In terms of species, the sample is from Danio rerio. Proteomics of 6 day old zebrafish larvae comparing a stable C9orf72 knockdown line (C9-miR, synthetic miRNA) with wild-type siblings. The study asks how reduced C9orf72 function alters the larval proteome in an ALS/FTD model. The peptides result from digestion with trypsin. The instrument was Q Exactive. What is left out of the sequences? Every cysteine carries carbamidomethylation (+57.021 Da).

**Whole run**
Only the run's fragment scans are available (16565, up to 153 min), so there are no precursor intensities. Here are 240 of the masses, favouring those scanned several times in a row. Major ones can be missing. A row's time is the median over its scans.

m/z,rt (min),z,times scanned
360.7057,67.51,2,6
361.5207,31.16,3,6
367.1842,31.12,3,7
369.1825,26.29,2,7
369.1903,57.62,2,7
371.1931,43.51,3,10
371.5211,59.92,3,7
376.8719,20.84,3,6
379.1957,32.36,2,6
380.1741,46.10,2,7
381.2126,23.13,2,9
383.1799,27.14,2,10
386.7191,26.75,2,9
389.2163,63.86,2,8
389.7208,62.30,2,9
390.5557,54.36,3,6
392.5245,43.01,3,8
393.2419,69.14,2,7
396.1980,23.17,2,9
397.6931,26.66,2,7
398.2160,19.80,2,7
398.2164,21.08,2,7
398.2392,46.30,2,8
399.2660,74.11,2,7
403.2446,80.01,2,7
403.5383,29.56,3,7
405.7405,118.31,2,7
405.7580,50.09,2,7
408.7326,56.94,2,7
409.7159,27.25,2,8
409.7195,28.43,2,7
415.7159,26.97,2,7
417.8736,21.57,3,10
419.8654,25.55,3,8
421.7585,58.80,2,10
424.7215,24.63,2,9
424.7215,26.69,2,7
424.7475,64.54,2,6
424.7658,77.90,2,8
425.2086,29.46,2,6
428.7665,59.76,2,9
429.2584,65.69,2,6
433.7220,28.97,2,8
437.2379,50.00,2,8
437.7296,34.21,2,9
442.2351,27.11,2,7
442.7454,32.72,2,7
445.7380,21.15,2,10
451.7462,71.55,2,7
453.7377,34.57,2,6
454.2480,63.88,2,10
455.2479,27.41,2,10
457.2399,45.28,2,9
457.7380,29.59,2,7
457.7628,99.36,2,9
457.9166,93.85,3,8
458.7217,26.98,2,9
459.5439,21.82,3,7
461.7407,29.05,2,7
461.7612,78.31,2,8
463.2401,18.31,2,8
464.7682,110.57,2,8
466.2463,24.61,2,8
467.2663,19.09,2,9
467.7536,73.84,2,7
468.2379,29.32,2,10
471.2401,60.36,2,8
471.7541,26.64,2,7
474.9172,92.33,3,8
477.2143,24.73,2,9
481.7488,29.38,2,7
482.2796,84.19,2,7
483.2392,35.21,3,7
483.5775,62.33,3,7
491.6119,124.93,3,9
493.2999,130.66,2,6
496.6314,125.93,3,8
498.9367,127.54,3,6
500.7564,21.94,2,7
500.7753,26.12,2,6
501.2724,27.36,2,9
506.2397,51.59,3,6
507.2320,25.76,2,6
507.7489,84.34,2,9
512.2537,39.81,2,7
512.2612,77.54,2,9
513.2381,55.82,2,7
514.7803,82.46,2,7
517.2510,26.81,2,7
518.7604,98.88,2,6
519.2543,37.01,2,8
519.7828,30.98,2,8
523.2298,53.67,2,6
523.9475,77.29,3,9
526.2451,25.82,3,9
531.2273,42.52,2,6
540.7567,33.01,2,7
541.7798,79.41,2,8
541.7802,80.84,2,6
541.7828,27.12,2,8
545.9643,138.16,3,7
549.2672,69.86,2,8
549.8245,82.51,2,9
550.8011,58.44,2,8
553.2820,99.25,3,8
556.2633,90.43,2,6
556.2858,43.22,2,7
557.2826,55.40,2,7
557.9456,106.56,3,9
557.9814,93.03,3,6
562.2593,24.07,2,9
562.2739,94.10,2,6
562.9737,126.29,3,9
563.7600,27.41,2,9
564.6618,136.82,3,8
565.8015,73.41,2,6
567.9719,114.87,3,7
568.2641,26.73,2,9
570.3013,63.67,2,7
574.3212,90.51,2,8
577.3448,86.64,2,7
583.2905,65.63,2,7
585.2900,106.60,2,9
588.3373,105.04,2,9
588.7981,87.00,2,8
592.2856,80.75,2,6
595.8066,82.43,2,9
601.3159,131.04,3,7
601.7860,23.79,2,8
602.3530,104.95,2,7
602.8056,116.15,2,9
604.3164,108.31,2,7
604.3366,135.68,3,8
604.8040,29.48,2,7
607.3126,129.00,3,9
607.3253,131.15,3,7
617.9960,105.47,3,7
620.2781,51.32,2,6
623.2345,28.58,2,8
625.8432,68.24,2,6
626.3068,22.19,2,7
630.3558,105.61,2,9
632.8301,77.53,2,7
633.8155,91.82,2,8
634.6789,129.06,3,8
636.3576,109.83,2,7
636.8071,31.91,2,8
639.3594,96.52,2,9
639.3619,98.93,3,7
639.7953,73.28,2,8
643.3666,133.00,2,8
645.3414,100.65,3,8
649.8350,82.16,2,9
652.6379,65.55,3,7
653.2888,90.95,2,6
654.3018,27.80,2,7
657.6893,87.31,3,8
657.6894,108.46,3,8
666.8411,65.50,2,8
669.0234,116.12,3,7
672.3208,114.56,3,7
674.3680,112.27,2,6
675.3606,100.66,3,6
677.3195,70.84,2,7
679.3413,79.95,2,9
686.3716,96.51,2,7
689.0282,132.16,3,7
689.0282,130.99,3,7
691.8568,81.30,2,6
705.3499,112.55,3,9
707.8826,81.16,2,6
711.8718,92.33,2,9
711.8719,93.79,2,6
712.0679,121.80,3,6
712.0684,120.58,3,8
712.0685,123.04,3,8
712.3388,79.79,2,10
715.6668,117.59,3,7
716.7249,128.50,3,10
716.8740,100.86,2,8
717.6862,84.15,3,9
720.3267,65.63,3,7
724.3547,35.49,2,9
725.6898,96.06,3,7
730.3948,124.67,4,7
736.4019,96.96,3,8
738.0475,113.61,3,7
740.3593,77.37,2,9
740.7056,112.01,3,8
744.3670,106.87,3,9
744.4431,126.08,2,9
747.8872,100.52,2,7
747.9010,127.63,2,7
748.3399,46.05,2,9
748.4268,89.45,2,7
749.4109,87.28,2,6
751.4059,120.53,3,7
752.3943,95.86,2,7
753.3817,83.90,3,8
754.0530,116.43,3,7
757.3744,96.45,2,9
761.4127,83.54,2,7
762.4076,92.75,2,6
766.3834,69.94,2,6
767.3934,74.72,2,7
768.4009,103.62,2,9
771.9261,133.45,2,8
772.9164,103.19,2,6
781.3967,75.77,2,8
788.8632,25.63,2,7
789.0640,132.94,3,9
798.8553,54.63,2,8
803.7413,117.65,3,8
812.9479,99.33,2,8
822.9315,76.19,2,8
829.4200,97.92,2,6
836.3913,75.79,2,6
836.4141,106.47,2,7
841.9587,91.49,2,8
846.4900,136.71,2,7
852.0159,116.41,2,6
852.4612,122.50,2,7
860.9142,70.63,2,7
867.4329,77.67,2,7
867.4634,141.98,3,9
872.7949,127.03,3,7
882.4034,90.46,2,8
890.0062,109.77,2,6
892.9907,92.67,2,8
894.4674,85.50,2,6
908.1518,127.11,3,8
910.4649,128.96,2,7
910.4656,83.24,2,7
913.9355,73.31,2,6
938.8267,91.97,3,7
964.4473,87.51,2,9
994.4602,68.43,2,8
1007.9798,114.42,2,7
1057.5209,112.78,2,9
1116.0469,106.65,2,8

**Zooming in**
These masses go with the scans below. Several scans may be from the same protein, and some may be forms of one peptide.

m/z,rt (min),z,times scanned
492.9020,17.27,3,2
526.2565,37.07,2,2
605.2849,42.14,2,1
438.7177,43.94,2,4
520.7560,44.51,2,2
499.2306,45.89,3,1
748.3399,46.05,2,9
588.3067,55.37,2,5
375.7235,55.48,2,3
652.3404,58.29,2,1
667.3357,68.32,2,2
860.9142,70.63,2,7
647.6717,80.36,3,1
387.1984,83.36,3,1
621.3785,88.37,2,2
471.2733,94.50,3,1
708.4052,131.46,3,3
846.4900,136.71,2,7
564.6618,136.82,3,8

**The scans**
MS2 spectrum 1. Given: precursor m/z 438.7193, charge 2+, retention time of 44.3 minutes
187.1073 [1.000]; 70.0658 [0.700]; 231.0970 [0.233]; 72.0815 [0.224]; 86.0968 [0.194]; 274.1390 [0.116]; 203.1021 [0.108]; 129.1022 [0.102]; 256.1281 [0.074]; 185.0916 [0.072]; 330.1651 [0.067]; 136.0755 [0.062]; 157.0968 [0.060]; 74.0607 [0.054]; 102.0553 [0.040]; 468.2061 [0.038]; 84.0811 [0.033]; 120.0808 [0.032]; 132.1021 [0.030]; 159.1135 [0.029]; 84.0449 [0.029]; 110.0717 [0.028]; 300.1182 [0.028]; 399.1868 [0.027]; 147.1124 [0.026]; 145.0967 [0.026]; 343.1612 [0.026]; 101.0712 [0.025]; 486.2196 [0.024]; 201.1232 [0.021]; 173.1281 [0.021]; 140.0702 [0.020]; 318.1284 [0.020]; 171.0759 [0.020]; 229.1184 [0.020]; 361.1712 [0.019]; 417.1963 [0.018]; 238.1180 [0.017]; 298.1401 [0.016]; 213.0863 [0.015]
Explained peaks:
Imm-P	70.0658
Imm-V	72.0815
a1	74.0607
Imm-E-H2O	84.0449
Imm-E	102.0553
int(SP-CO)	157.0968
int(SP)	185.0916
y2	187.1073
int(EV-CO)	201.1232
a2	203.1021
b2-H2O	213.0863
int(EV)	229.1184
b2	231.0970
y3-H2O	256.1281
y3	274.1390
b3	330.1651
int(SSVS)	361.1712
b4-H2O	399.1868
b4	417.1963
b5-H2O	486.2196
Sequences that fit: {"TEVSSVSPA": "99%"}
Protein: Green-sensitive opsin-1 (opn1mw1, Q9W6A5) (or a close relative)

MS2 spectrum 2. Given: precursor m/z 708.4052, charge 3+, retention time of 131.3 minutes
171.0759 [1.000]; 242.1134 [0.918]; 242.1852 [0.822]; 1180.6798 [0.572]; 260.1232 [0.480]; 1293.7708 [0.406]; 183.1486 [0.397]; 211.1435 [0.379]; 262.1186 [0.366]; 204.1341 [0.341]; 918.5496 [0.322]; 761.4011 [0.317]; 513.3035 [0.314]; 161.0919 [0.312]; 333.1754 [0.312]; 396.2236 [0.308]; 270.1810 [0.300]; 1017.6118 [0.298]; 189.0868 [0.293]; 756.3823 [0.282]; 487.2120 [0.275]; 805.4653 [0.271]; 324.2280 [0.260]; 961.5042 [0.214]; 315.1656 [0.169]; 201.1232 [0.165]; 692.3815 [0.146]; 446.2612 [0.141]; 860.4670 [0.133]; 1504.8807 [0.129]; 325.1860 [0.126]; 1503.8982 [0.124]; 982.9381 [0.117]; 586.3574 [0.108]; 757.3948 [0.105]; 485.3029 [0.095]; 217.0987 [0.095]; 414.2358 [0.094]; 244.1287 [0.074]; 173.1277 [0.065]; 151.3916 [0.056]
Explained peaks:
a2	161.0919
b2-H2O	171.0759
int(PI-CO)	183.1486
b2	189.0868
int(PI)	211.1435
b3-H2O	242.1134
b3	260.1232
int(FN)	262.1186
int(PII)	324.2280
int(NPI)	325.1860
int(PIIYV)	586.3574
y5	692.3815
y6	805.4653
y7	918.5496
y8	1017.6118
y9	1180.6798
y10	1293.7708
y12	1503.8982
Sequences that fit: {"TSAVFNPIIYVLLNKQFR": "99%"}
Protein: Green-sensitive opsin-1 (opn1mw1, Q9W6A5)

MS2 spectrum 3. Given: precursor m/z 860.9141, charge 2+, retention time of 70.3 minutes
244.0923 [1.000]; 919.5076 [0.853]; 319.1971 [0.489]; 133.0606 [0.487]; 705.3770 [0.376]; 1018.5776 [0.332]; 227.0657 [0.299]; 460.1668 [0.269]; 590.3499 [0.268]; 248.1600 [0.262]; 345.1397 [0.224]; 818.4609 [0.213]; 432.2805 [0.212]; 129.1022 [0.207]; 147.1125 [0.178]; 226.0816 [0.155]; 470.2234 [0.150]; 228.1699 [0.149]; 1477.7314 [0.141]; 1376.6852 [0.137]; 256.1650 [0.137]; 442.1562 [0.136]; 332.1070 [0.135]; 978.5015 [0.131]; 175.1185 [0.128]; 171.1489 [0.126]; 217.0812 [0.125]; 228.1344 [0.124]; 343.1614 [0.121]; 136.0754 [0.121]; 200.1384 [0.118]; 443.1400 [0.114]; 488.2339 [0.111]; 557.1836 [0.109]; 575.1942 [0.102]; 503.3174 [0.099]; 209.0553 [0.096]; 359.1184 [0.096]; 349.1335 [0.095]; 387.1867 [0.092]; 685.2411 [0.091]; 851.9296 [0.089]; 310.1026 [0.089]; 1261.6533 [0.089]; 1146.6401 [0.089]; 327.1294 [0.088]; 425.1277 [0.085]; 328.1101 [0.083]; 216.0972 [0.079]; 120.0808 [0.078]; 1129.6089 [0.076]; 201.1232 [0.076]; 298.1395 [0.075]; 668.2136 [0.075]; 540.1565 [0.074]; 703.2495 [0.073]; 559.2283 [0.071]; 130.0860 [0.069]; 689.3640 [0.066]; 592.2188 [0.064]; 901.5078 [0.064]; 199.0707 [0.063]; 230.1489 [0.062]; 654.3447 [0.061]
Explained peaks:
y1-H2O	129.1022
y1-NH3	130.0860
y1	147.1125
int(TD-H2O)	199.0707
int(QV-CO)	200.1384
int(VT)	201.1232
a2	216.0972
int(TD)	217.0812
b2-H2O	226.0816
b2-NH3	227.0657
int(QV)	228.1344
y2-H2O	230.1489
b2	244.0923
y2	248.1600
int(AIA)	256.1650
y3	319.1971
b3-H2O	327.1294
b3-NH3	328.1101
int(TDD)	332.1070
int(DQV)	343.1614
b3	345.1397
int(DDQ)	359.1184
int(IDSA)	387.1867
y4	432.2805
b4-H2O	442.1562
b4-NH3	443.1400
b4	460.1668
y5	503.3174
b5-H2O	557.1836
b5	575.1942
y6	590.3499
b6-H2O	685.2411
b6	703.2495
y7	705.3770
y8	818.4609
y9	919.5076
y10	1018.5776
y11-NH3	1129.6089
y11	1146.6401
y12	1261.6533
y13	1376.6852
y14	1477.7314
Sequences that fit: {"DQTDDQVTIDSAIATK": "99%"}
Protein: Isocitrate dehydrogenase [NADP] (idh2, Q7ZUP6)

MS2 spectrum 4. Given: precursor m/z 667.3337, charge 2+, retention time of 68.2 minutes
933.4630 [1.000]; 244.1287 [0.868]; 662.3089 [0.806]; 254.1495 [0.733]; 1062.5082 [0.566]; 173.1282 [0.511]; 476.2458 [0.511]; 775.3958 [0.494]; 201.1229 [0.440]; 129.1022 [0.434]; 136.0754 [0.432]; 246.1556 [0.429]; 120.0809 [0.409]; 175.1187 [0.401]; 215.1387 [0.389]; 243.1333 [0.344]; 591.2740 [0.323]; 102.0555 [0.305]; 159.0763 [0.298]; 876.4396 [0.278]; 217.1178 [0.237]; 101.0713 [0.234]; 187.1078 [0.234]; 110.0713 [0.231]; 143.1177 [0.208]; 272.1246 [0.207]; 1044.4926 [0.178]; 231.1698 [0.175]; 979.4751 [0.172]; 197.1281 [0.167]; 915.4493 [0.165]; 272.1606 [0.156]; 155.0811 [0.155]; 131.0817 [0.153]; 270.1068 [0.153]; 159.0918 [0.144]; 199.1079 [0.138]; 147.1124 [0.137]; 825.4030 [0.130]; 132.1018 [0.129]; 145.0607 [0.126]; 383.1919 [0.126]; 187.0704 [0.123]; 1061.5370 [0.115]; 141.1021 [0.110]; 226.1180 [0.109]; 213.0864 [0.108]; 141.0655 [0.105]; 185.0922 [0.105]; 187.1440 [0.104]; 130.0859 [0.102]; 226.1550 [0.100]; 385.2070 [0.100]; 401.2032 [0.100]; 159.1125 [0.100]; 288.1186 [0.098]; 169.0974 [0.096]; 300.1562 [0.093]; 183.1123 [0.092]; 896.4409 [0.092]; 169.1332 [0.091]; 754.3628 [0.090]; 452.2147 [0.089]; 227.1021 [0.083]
Explained peaks:
Imm-E	102.0555
a2	131.0817
b2-H2O	141.0655
b2	159.0763
int(SL-CO)	173.1282
y1	175.1187
int(SL-H2O)	183.1123
int(EG)	187.0704
int(TL-CO)	187.1440
int(TL-H2O)	197.1281
int(SL)	201.1229
int(TL)	215.1387
int(LE)	243.1333
y2	246.1556
b3-H2O	254.1495
int(EGT-H2O)	270.1068
b3	272.1606
int(EGT)	288.1186
int(LEG)	300.1562
b4-H2O	383.1919
b4	401.2032
y4	476.2458
y5	591.2740
y6	662.3089
y7	775.3958
y8	876.4396
y9-H2O	915.4493
y9	933.4630
y10-H2O	1044.4926
y10	1062.5082
Sequences that fit: {"ASLEGTLADTEAR": "99%"}
Protein: Keratin 15 (krt15, B0UYS0) (or a close relative)

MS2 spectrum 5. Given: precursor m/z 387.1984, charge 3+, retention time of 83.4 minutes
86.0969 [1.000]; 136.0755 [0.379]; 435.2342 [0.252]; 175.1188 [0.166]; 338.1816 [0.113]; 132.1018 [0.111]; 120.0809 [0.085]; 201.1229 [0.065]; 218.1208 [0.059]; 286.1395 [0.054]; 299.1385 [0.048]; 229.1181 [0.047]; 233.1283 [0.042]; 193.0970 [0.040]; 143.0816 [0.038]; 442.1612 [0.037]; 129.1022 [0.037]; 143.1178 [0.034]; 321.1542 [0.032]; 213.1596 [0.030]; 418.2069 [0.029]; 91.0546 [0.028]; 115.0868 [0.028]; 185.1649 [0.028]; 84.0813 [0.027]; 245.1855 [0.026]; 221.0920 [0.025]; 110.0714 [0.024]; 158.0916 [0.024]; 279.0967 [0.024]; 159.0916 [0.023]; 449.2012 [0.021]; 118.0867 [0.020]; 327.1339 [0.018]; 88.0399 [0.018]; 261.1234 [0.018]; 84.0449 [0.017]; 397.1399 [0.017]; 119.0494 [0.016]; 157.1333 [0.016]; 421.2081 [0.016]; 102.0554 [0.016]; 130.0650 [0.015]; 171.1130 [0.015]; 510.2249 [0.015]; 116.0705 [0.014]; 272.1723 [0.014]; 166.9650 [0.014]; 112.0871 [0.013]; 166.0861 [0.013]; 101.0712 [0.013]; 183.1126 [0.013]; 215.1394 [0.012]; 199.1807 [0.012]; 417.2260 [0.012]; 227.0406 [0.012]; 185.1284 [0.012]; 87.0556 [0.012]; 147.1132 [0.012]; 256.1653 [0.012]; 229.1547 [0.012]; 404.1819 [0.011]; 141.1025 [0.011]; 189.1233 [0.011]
Explained peaks:
Imm-L/I	86.0969
Imm-D	88.0399
Imm-R-NH3	112.0871
Imm-Y	136.0755
int(LG-CO)	143.1178
y1-NH3	158.0916
int(LG)	171.1130
y1	175.1188
int(DL-CO)	201.1229
y3^2+	218.1208
int(DL)	229.1181
int(PY-CO)	233.1283
int(PY)	261.1234
int(YD)	279.0967
int(DLG)	286.1395
a2	299.1385
y2-NH3	321.1542
b2	327.1339
y2	338.1816
y7^2+	417.2260
y3-NH3	418.2069
y3	435.2342
b3	442.1612
int(YDLG)	449.2012
Sequences that fit: {"YYDLGLPYR": "90%"}
Protein: Isocitrate dehydrogenase [NADP] (idh2, Q7ZUP6)

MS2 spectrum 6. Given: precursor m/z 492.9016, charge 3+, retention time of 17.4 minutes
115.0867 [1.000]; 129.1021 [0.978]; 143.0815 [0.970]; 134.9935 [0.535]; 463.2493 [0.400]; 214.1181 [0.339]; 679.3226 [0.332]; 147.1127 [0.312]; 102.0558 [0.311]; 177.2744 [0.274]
Explained peaks:
Imm-E	102.0558
a2	115.0867
y1-H2O	129.1021
b2	143.0815
y1	147.1127
b3	214.1181
y4	463.2493
y6	679.3226
Sequences that fit: {"AAAAQQQESESTQK": "90%"}
Protein: Green-sensitive opsin-1 (opn1mw1, Q9W6A5) (or a close relative)

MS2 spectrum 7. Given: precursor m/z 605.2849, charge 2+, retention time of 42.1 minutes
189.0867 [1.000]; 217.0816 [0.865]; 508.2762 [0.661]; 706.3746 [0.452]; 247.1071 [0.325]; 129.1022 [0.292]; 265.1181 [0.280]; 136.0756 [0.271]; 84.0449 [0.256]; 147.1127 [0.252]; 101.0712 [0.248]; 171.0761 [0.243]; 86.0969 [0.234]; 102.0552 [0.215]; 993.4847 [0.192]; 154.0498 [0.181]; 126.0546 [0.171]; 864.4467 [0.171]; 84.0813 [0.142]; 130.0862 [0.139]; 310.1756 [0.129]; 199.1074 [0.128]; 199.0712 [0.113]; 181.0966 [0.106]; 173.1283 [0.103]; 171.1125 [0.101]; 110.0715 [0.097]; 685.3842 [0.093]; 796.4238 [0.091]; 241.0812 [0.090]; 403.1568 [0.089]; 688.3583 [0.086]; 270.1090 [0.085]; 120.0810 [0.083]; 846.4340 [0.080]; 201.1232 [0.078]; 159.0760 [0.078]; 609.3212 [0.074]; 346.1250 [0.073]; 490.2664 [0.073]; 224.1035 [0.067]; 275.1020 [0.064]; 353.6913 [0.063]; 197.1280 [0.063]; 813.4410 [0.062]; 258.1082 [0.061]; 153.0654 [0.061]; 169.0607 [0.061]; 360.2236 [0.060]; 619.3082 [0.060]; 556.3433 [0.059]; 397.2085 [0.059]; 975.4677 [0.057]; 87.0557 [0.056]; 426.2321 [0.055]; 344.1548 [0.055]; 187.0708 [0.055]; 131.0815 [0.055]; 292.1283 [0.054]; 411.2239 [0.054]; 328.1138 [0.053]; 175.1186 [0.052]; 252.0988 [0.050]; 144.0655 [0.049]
Explained peaks:
Imm-E-H2O	84.0449
Imm-K-NH3	84.0813
Imm-E	102.0552
y1-H2O	129.1022
y1-NH3	130.0862
int(GT-CO)	131.0815
Imm-Y	136.0756
y1	147.1127
int(GT)	159.0760
int(EG-H2O)	169.0607
int(TP-CO)	171.1125
int(TP-H2O)	181.0966
int(EG)	187.0708
a2	189.0867
b2-H2O	199.0712
int(TP)	199.1074
b2	217.0816
int(TY-H2O)	247.1071
int(TY)	265.1181
y2	310.1756
b3-H2O	328.1138
b3	346.1250
y6^2+	353.6913
int(TPTP)	397.2085
y3	411.2239
y4-H2O	490.2664
y4	508.2762
y5	609.3212
y6-H2O	688.3583
y6	706.3746
y8-H2O	846.4340
y8	864.4467
y9-H2O	975.4677
y9	993.4847
Sequences that fit: {"SEEGTPTPTYK": "99%"}
Protein: Glycoprotein A33 (transmembrane), paralog a (gpa33a, A0A0R4IIH3)

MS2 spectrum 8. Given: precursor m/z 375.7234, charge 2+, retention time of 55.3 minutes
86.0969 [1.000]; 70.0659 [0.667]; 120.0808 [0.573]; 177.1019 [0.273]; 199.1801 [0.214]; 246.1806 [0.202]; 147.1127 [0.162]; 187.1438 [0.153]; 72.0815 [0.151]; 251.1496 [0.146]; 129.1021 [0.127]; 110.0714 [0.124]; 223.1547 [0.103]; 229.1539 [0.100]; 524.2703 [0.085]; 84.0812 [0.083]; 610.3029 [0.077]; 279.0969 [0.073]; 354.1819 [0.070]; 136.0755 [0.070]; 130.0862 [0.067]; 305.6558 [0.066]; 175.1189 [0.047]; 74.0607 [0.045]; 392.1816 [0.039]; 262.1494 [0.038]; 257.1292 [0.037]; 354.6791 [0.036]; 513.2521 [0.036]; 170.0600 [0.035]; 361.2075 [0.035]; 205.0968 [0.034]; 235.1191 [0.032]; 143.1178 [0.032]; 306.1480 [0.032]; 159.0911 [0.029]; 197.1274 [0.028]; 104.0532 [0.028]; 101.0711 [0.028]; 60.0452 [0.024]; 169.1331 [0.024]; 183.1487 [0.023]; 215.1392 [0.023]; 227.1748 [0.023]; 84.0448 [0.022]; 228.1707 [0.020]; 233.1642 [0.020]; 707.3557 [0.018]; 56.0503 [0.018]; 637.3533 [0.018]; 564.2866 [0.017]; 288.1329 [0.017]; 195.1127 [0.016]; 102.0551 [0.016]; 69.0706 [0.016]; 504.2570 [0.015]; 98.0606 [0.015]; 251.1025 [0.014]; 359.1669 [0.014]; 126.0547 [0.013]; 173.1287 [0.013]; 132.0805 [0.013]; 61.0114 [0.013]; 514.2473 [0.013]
Explained peaks: none
Sequences that fit: no confident match

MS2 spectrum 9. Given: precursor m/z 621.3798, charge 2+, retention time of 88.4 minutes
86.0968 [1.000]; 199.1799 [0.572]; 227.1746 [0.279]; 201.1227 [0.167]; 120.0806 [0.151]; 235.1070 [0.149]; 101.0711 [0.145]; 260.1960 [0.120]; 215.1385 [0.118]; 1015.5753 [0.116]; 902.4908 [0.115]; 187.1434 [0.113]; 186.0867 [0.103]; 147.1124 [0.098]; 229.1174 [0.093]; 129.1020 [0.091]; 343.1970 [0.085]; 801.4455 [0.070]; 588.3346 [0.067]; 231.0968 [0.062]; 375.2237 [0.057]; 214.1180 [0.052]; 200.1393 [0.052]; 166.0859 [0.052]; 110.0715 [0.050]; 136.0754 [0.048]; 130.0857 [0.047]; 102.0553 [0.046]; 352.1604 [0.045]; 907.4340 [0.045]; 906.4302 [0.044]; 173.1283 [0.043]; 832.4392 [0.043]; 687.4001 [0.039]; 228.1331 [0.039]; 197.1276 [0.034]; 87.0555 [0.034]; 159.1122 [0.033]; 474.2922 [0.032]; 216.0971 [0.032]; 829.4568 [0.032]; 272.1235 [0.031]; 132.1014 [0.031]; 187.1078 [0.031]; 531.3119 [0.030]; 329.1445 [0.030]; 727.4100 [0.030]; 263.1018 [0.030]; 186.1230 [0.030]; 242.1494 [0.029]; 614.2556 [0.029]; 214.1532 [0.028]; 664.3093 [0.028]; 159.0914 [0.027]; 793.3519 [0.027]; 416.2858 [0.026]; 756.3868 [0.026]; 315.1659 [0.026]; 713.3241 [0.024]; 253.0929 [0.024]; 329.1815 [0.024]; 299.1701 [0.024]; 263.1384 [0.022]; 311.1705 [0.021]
Explained peaks:
Imm-L/I	86.0968
Imm-N	87.0555
y1-H2O	129.1020
y1-NH3	130.0857
y1	147.1124
int(NV-CO)	186.1230
int(LT-CO)	187.1434
int(LT-H2O)	197.1276
a2	199.1799
int(DL-CO)	201.1227
int(NV)	214.1180
int(LT)	215.1385
int(TN)	216.0971
b2	227.1746
int(DL)	229.1174
y2	260.1960
int(LTN-H2O)	311.1705
int(TNV)	315.1659
int(NVD)	329.1445
int(LTN)	329.1815
y3	375.2237
y4	474.2922
y5	588.3346
y6	687.4001
y7	801.4455
y8	902.4908
y9	1015.5753
Sequences that fit: {"LILTNVNVDLK": "99%"}
Protein: Isocitrate dehydrogenase [NADP] (idh2, Q7ZUP6)

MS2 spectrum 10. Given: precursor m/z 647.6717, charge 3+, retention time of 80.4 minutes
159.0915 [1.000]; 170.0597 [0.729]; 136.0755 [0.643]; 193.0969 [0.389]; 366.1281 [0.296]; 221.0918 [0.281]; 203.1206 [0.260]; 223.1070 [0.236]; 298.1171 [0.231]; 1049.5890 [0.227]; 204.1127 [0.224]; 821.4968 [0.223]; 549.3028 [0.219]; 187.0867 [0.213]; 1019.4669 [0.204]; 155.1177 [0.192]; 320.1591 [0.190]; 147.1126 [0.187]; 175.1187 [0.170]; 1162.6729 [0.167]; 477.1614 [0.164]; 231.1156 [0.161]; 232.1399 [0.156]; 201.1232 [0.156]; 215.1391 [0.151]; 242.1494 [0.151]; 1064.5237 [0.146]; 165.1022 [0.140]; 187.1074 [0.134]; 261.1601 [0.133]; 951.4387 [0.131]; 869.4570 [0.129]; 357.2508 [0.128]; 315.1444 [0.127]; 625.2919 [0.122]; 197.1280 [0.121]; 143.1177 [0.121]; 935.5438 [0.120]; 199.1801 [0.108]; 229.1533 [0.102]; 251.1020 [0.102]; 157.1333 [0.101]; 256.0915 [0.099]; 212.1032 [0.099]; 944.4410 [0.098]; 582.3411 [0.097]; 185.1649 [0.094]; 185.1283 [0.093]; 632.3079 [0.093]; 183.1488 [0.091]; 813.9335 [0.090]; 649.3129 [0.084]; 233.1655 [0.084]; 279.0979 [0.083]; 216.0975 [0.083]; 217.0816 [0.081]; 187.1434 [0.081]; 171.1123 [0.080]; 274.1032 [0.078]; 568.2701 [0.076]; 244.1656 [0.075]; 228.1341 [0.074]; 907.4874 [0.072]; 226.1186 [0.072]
Explained peaks:
Imm-Y	136.0755
y1	147.1126
Imm-W	159.0915
b2-NH3	298.1171
b2	315.1444
y3	357.2508
int(SYD)	366.1281
y14^2+	813.9335
y7	821.4968
y15-NH3^2+	869.4570
y8	935.5438
y9	1049.5890
y10	1162.6729
Sequences that fit: {"WQSYDVLNNPRPNPLK": "90%"}
Protein: Glycoprotein A33 (transmembrane), paralog a (gpa33a, A0A0R4IIH3)

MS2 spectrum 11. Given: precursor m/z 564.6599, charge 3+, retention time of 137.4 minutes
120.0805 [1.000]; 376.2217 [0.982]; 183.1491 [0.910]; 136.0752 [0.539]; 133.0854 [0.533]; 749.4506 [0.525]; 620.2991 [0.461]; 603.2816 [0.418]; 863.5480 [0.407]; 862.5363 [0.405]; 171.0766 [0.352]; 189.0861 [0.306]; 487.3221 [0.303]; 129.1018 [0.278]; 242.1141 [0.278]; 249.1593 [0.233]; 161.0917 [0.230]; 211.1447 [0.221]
Against scan 2, this peptide measures about 431.24 Da lighter. Recurring here: scan 2's b2. Shifted by that mass: scan 2's y7 to 487.3221 (y4 here), y9 to 749.4506 (y6 here), y10 to 862.5363 (y7 here).
Explained peaks:
Imm-F	120.0805
y1-H2O	129.1018
Imm-Y	136.0752
a2	161.0917
b2-H2O	171.0766
int(PI-CO)	183.1491
b2	189.0861
int(PI)	211.1447
b3-H2O	242.1141
int(IYV)	376.2217
y4	487.3221
b6	620.2991
y6	749.4506
y7	862.5363
Sequences that fit: {"TSAVFNPIIYVLLNK": "90%"}
Protein: Green-sensitive opsin-1 (opn1mw1, Q9W6A5)

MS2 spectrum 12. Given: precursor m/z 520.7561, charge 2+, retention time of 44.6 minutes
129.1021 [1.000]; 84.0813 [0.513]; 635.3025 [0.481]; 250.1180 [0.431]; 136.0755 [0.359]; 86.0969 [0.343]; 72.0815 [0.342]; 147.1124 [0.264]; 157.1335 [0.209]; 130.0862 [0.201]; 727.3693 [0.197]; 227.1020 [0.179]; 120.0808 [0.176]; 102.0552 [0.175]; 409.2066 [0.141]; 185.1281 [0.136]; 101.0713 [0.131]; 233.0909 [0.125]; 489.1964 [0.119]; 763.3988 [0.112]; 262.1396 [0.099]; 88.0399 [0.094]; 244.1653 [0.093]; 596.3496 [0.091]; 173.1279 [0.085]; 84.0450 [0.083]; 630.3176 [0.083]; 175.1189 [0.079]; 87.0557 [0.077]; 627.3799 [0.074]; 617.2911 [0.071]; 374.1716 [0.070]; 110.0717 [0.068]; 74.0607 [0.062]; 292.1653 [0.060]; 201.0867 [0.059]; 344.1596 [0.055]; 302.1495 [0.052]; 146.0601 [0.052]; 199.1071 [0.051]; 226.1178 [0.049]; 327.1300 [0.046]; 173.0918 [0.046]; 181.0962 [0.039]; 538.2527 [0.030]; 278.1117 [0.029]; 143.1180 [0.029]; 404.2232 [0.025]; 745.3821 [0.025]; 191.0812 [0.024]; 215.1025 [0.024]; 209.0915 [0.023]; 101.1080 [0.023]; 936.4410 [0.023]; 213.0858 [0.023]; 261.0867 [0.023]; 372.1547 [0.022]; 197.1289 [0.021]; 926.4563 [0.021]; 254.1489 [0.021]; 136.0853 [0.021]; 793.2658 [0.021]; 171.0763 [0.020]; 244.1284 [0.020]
Explained peaks:
Imm-E-H2O	84.0450
Imm-K-NH3	84.0813
a1	87.0557
Imm-D	88.0399
Imm-K	101.1080
Imm-E	102.0552
Imm-F	120.0808
y1-H2O	129.1021
y1-NH3	130.0862
Imm-Y	136.0755
y1	147.1124
y2-H2O	244.1284
a2	250.1180
b2-NH3	261.0867
y2	262.1396
b2	278.1117
int(PEF)	374.1716
y3	409.2066
int(PEFD)	489.1964
y4	538.2527
y5-H2O	617.2911
y5	635.3025
y6-H2O	745.3821
y6	763.3988
y7	926.4563
Sequences that fit: {"NYKPEFDK": "99%"}
Protein: Isocitrate dehydrogenase [NADP] (idh2, Q7ZUP6)

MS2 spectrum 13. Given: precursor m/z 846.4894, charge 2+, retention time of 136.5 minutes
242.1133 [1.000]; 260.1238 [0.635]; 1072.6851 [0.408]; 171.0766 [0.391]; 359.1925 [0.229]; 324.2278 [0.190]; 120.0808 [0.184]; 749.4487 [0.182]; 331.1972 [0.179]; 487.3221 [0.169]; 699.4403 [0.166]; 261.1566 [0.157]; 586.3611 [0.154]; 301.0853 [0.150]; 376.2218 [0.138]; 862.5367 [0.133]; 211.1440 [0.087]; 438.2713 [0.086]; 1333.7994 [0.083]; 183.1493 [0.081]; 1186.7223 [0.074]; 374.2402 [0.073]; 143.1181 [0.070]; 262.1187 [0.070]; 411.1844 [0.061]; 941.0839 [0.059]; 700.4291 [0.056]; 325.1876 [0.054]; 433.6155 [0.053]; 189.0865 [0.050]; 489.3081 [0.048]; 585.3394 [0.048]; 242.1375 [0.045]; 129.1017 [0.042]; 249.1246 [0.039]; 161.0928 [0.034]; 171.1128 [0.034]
Same neutral mass as scan 11, at another charge. Shared peaks include that scan's b2, y4, y6 and y7.
Explained peaks:
Imm-F	120.0808
y1-H2O	129.1017
int(AV-CO)	143.1181
a2	161.0928
b2-H2O	171.0766
int(AV)	171.1128
int(PI-CO)	183.1493
b2	189.0865
int(PI)	211.1440
b3-H2O	242.1133
b3	260.1238
y2	261.1566
int(FN)	262.1187
int(PII)	324.2278
int(NPI)	325.1876
a4	331.1972
b4	359.1925
y3	374.2402
int(IYV)	376.2218
int(NPII)	438.2713
y4	487.3221
int(IIYV)	489.3081
y10-NH3^2+	585.3394
int(PIIYV)	586.3611
int(PIIYVL)	699.4403
y6	749.4487
y7	862.5367
y9	1072.6851
y10	1186.7223
y11	1333.7994
Sequences that fit: {"TSAVFNPIIYVLLNK": "99%"}
Protein: Green-sensitive opsin-1 (opn1mw1, Q9W6A5)

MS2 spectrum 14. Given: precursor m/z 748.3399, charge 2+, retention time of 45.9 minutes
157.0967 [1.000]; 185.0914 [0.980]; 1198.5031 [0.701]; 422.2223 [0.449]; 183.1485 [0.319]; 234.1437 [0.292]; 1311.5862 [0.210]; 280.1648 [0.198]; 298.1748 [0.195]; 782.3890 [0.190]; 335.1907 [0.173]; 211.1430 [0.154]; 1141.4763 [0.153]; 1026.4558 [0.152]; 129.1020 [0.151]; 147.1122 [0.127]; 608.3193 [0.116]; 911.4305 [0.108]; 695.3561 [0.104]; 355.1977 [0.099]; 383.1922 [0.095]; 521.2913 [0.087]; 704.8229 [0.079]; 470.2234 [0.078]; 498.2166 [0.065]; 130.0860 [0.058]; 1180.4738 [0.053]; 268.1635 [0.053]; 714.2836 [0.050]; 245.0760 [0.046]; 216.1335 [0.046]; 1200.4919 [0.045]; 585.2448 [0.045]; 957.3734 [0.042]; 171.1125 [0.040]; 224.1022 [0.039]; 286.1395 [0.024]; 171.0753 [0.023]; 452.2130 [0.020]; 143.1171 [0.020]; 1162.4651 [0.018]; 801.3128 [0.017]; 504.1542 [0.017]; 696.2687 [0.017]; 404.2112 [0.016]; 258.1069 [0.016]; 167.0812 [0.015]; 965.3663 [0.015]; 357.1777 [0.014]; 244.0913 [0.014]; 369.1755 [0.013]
Explained peaks:
y1-H2O	129.1020
y1-NH3	130.0860
int(LG-CO)	143.1171
y1	147.1122
a2	157.0967
b2-H2O	167.0812
int(LG)	171.1125
int(PL-CO)	183.1485
b2	185.0914
int(PL)	211.1430
y2-H2O	216.1335
y2	234.1437
int(DE)	245.0760
int(PLG)	268.1635
b3-H2O	280.1648
int(LGD)	286.1395
b3	298.1748
y3	335.1907
b4	355.1977
int(PLGD)	383.1922
y4-H2O	404.2112
y4	422.2223
b5-H2O	452.2130
b5	470.2234
int(PLGDD)	498.2166
y5	521.2913
b6	585.2448
y6	608.3193
y7	695.3561
y14^2+	704.8229
b7	714.2836
y8	782.3890
y9	911.4305
b10-H2O	957.3734
y10	1026.4558
y11	1141.4763
y12	1198.5031
y13	1311.5862
Sequences that fit: {"SPLGDDESSSVSTSK": "99%"}
Protein: Green-sensitive opsin-1 (opn1mw1, Q9W6A5) (or a close relative)

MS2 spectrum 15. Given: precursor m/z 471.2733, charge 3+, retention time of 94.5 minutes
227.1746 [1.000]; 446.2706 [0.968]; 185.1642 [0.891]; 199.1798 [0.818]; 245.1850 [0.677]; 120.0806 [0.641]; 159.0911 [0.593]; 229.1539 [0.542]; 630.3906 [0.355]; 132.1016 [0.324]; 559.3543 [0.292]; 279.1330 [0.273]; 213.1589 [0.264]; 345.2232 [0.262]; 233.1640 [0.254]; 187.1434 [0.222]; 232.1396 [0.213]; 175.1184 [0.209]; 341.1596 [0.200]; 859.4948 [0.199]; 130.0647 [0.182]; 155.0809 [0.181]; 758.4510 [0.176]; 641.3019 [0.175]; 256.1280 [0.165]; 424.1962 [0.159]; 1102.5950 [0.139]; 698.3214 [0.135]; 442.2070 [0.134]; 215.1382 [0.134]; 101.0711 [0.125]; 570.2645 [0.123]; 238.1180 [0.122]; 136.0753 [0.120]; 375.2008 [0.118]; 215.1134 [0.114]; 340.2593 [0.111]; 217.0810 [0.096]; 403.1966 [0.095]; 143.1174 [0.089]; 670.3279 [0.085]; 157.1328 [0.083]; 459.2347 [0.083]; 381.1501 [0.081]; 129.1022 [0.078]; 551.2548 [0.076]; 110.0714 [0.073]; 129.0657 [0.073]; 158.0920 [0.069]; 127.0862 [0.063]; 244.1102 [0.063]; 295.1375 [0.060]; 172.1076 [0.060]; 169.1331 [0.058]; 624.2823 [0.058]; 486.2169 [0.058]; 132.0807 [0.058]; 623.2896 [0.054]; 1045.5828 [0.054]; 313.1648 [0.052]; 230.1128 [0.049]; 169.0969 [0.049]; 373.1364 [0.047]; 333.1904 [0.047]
Explained peaks:
Imm-Q	101.0711
y1-NH3	158.0920
Imm-W	159.0911
y1	175.1184
a2	185.1642
b2	213.1589
y2-NH3	215.1134
y2	232.1396
int(PGW)	341.1596
y3	345.2232
int(PGWT)	442.2070
y4	446.2706
y5	559.3543
int(PGWTQ)	570.2645
y6	630.3906
int(PGWTQA)	641.3019
y7	758.4510
y8	859.4948
y9	1045.5828
y10	1102.5950
Sequences that fit: {"LVPGWTQAITIGR": "99%"}
Protein: Isocitrate dehydrogenase [NADP] (idh2, Q7ZUP6)

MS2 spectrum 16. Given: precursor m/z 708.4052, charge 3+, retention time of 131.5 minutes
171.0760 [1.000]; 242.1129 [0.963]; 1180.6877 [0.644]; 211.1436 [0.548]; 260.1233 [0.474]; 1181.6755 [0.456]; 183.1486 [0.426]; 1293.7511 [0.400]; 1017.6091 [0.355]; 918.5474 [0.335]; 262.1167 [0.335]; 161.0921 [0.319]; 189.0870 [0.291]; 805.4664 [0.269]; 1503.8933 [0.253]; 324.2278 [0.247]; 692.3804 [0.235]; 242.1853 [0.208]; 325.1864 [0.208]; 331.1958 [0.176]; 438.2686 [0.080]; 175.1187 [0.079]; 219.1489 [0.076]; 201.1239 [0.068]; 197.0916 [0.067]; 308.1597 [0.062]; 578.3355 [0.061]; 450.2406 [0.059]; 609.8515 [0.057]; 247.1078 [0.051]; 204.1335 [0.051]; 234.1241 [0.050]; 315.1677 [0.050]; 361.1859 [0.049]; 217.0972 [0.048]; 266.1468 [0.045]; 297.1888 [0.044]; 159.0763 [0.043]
Same precursor as scan 2 and at about the same time. Shared peaks include that scan's b3, y5, y6, y7, y8, y9, y10 and y12.
Explained peaks:
int(SA)	159.0763
a2	161.0921
b2-H2O	171.0760
y1	175.1187
int(PI-CO)	183.1486
b2	189.0870
int(PI)	211.1436
int(FN-CO)	234.1241
b3-H2O	242.1129
b3	260.1233
int(FN)	262.1167
int(PII)	324.2278
int(NPI)	325.1864
int(VFN)	361.1859
int(NPII)	438.2686
y3	450.2406
y4	578.3355
y5	692.3804
y6	805.4664
y7	918.5474
y8	1017.6091
y9	1180.6877
y10	1293.7511
y12	1503.8933
Sequences that fit: {"TSAVFNPIIYVLLNKQFR": "99%"}
Protein: Green-sensitive opsin-1 (opn1mw1, Q9W6A5)

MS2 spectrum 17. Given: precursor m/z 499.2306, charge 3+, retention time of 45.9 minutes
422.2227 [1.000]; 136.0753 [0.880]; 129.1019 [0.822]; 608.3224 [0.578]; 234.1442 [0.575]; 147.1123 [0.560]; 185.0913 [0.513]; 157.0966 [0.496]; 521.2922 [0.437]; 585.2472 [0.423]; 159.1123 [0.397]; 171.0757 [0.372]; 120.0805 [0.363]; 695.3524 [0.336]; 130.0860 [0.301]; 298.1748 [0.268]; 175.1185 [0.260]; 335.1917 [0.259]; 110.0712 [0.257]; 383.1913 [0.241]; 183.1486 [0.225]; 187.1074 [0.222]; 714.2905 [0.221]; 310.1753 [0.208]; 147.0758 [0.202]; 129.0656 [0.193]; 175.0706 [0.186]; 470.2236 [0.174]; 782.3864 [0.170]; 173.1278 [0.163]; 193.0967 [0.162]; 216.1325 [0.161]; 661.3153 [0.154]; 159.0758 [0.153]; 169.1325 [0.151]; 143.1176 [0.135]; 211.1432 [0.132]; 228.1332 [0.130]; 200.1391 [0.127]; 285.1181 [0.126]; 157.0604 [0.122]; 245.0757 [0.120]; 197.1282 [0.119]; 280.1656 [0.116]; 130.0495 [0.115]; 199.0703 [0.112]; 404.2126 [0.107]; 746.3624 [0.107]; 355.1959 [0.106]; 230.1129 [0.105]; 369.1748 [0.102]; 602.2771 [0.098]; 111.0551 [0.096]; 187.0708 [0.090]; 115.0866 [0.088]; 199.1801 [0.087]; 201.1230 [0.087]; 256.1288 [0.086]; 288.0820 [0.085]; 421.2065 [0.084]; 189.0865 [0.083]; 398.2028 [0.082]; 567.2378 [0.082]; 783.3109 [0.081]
Same neutral mass as scan 14, in a different charge state and at about the same time. Recurring here: scan 14's y1, y2, y3, y4, y5, y6, y7 and y8.
Explained peaks:
y1-H2O	129.1019
y1-NH3	130.0860
int(SS-CO)	147.0758
y1	147.1123
int(SS-H2O)	157.0604
a2	157.0966
int(SV-CO)	159.1123
int(ST-H2O)	171.0757
int(SS)	175.0706
int(PL-CO)	183.1486
b2	185.0913
int(SV)	187.1074
int(ST)	189.0865
int(PL)	211.1432
y2-H2O	216.1325
y2	234.1442
int(DE)	245.0757
b3-H2O	280.1656
int(GDD)	288.0820
b3	298.1748
y3	335.1917
b4	355.1959
int(PLGD)	383.1913
y4-H2O	404.2126
y4	422.2227
b5	470.2236
y5	521.2922
b6-H2O	567.2378
b6	585.2472
y6	608.3224
y7	695.3524
b7	714.2905
y8	782.3864
b8-H2O	783.3109
Sequences that fit: {"SPLGDDESSSVSTSK": "98%"}
Protein: Green-sensitive opsin-1 (opn1mw1, Q9W6A5) (or a close relative)

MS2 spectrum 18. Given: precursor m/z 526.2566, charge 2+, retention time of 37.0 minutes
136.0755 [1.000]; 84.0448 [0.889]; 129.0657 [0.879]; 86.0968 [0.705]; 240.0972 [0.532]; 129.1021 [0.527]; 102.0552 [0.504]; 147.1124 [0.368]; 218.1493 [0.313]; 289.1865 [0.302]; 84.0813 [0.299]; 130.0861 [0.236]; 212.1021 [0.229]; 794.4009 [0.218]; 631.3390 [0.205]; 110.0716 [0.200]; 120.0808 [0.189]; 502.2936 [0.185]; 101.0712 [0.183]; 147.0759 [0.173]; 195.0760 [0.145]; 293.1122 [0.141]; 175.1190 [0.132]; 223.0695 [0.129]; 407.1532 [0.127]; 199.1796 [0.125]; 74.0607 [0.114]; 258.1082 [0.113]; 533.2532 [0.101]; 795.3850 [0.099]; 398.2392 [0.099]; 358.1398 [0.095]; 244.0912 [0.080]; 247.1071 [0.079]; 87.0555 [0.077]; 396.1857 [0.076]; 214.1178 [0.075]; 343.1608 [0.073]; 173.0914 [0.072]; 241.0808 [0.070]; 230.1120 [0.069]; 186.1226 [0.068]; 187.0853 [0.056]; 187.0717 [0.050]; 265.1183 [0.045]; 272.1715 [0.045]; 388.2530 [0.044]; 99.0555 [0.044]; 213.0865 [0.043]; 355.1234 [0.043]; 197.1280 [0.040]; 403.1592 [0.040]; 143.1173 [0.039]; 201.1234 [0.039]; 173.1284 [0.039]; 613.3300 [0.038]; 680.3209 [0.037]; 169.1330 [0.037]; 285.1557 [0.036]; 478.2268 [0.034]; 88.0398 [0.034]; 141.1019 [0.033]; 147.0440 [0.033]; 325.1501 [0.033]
Explained peaks:
Imm-E-H2O	84.0448
Imm-K-NH3	84.0813
Imm-N	87.0555
Imm-Q	101.0712
a1	102.0552
y1-H2O	129.1021
y1-NH3	130.0861
Imm-Y	136.0755
y1	147.1124
y2-NH3	201.1234
y2	218.1493
a2	230.1120
b2-H2O	240.0972
b2-NH3	241.0808
b2	258.1082
int(NVA)	285.1557
y3	289.1865
int(ENV-H2O)	325.1501
int(ENV)	343.1608
y4	388.2530
b3-H2O	403.1592
int(YEN)	407.1532
y5	502.2936
y6-H2O	613.3300
y6	631.3390
y7	794.4009
Sequences that fit: {"EQYENVAAK": "99%"}
Protein: Keratin 15 (krt15, B0UYS0) (or a close relative)

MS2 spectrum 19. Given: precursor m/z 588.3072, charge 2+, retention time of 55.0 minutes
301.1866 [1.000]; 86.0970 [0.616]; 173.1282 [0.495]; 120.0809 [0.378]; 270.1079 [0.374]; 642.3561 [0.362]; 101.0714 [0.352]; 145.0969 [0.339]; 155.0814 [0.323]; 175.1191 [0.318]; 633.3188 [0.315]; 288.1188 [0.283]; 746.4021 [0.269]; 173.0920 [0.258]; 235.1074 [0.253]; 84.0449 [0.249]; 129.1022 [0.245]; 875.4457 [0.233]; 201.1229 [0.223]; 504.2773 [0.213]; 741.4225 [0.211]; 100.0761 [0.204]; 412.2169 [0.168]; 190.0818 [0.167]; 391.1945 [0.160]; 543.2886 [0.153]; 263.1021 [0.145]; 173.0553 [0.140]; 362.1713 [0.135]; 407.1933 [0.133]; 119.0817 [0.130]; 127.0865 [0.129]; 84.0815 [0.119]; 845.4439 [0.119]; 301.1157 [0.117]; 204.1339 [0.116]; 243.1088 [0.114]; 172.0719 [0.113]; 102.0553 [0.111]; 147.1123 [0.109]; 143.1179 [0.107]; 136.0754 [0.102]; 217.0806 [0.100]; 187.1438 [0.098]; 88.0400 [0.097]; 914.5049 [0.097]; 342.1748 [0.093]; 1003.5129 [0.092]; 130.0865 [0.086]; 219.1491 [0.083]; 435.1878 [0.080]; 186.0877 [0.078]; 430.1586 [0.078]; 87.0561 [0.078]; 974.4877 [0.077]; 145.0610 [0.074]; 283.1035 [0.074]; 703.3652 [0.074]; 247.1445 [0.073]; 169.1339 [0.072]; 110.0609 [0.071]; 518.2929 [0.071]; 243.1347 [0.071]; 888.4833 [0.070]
Explained peaks:
Imm-Q-NH3	84.0449
Imm-K-NH3	84.0815
Imm-N	87.0561
Imm-D	88.0400
Imm-Q	101.0714
Imm-F	120.0809
y1-H2O	129.1022
y1-NH3	130.0865
a2	145.0969
y1	147.1123
b2-H2O	155.0814
b2	173.0920
y2	204.1339
b3-H2O	270.1079
b3	288.1188
y3	301.1866
int(VNQ)	342.1748
int(DFV)	362.1713
a4	407.1933
y4-NH3	412.2169
b4	435.1878
y5	543.2886
b6	633.3188
y6	642.3561
y7	741.4225
y8	888.4833
y9	1003.5129
Sequences that fit: {"ATDFVVNQPGK": "99%"}
Protein: Isocitrate dehydrogenase [NADP] (idh2, Q7ZUP6)

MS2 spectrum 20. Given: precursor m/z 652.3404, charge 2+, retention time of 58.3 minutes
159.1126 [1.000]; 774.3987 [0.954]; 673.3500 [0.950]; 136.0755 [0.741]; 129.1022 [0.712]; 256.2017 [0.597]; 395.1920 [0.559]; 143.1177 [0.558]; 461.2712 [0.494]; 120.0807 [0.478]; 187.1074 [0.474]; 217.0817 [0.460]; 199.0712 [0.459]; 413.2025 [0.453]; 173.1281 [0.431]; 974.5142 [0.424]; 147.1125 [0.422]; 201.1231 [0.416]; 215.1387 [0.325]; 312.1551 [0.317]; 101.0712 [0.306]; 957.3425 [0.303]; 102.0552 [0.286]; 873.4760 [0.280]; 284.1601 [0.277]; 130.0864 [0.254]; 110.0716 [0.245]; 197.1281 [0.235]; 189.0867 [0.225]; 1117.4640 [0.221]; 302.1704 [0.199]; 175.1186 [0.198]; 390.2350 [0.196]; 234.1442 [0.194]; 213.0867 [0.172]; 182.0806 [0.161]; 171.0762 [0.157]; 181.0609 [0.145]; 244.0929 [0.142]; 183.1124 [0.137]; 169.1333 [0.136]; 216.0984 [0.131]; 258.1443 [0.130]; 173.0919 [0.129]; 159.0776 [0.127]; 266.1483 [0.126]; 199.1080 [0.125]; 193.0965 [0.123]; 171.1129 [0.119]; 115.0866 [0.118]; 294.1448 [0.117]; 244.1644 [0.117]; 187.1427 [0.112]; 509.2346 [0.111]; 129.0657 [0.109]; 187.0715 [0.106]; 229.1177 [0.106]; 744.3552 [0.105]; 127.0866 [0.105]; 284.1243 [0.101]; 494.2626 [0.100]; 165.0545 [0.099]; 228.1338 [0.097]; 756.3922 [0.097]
Explained peaks:
a1	102.0552
y1-H2O	129.1022
y1-NH3	130.0864
y1	147.1125
a2	189.0867
b2-H2O	199.0712
int(AGS)	216.0984
b2	217.0817
int(DAG)	244.0929
int(PDA)	284.1243
a3	302.1704
b3-H2O	312.1551
y4	390.2350
b4-H2O	413.2025
y5	461.2712
y7	673.3500
y8-H2O	756.3922
y8	774.3987
y10	974.5142
Sequences that fit: {"ESITVTPDAGSVK": "99%"}
Protein: Zinc finger protein 638 isoform X1 (znf638, A0AC58G3M4)

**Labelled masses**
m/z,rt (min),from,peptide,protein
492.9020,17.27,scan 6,AAAAQQQESESTQK,opn1mw1 (or a close relative)
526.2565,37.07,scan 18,EQYENVAAK,krt15 (or a close relative)
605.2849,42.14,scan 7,SEEGTPTPTYK,gpa33a
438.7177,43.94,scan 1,TEVSSVSPA,opn1mw1 (or a close relative)
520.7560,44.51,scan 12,NYKPEFDK,idh2
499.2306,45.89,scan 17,SPLGDDESSSVSTSK,opn1mw1 (or a close relative)
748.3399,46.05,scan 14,SPLGDDESSSVSTSK,opn1mw1 (or a close relative)
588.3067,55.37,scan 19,ATDFVVNQPGK,idh2
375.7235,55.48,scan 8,unknown,-
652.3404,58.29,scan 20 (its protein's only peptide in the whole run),ESITVTPDAGSVK,znf638 (rests on one peptide)
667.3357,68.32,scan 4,ASLEGTLADTEAR,krt15 (or a close relative)
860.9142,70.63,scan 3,DQTDDQVTIDSAIATK,idh2
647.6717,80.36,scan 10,WQSYDVLNNPRPNPLK,gpa33a
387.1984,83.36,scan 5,YYDLGLPYR,idh2
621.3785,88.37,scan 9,LILTNVNVDLK,idh2
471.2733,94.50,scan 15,LVPGWTQAITIGR,idh2
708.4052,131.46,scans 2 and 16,TSAVFNPIIYVLLNKQFR,opn1mw1
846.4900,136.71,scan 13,TSAVFNPIIYVLLNK,opn1mw1
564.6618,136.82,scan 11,TSAVFNPIIYVLLNK,opn1mw1

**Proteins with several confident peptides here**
- Scans 1, 2, 6, 11, 13, 14, 16 and 17: 5 peptides of Green-sensitive opsin-1 (opn1mw1, Q9W6A5). These scans cover residues 232-245, 297-314 and 326-349 of its 349 residues. 3 of the peptides could also come from a close relative.
- Scans 3, 5, 9, 12, 15 and 19: 6 peptides of Isocitrate dehydrogenase [NADP] (idh2, Q7ZUP6). These scans cover residues 68-103, 158-170, 179-189 and 271-278 of its 449 residues.
- Scans 4 and 18: 2 peptides of Keratin 15 (krt15, B0UYS0). These scans cover residues 281-289 and 345-357 of its 460 residues.
- Scans 7 and 10: 2 peptides of Glycoprotein A33 (transmembrane), paralog a (gpa33a, A0A0R4IIH3). These scans cover residues 169-195 of its 449 residues.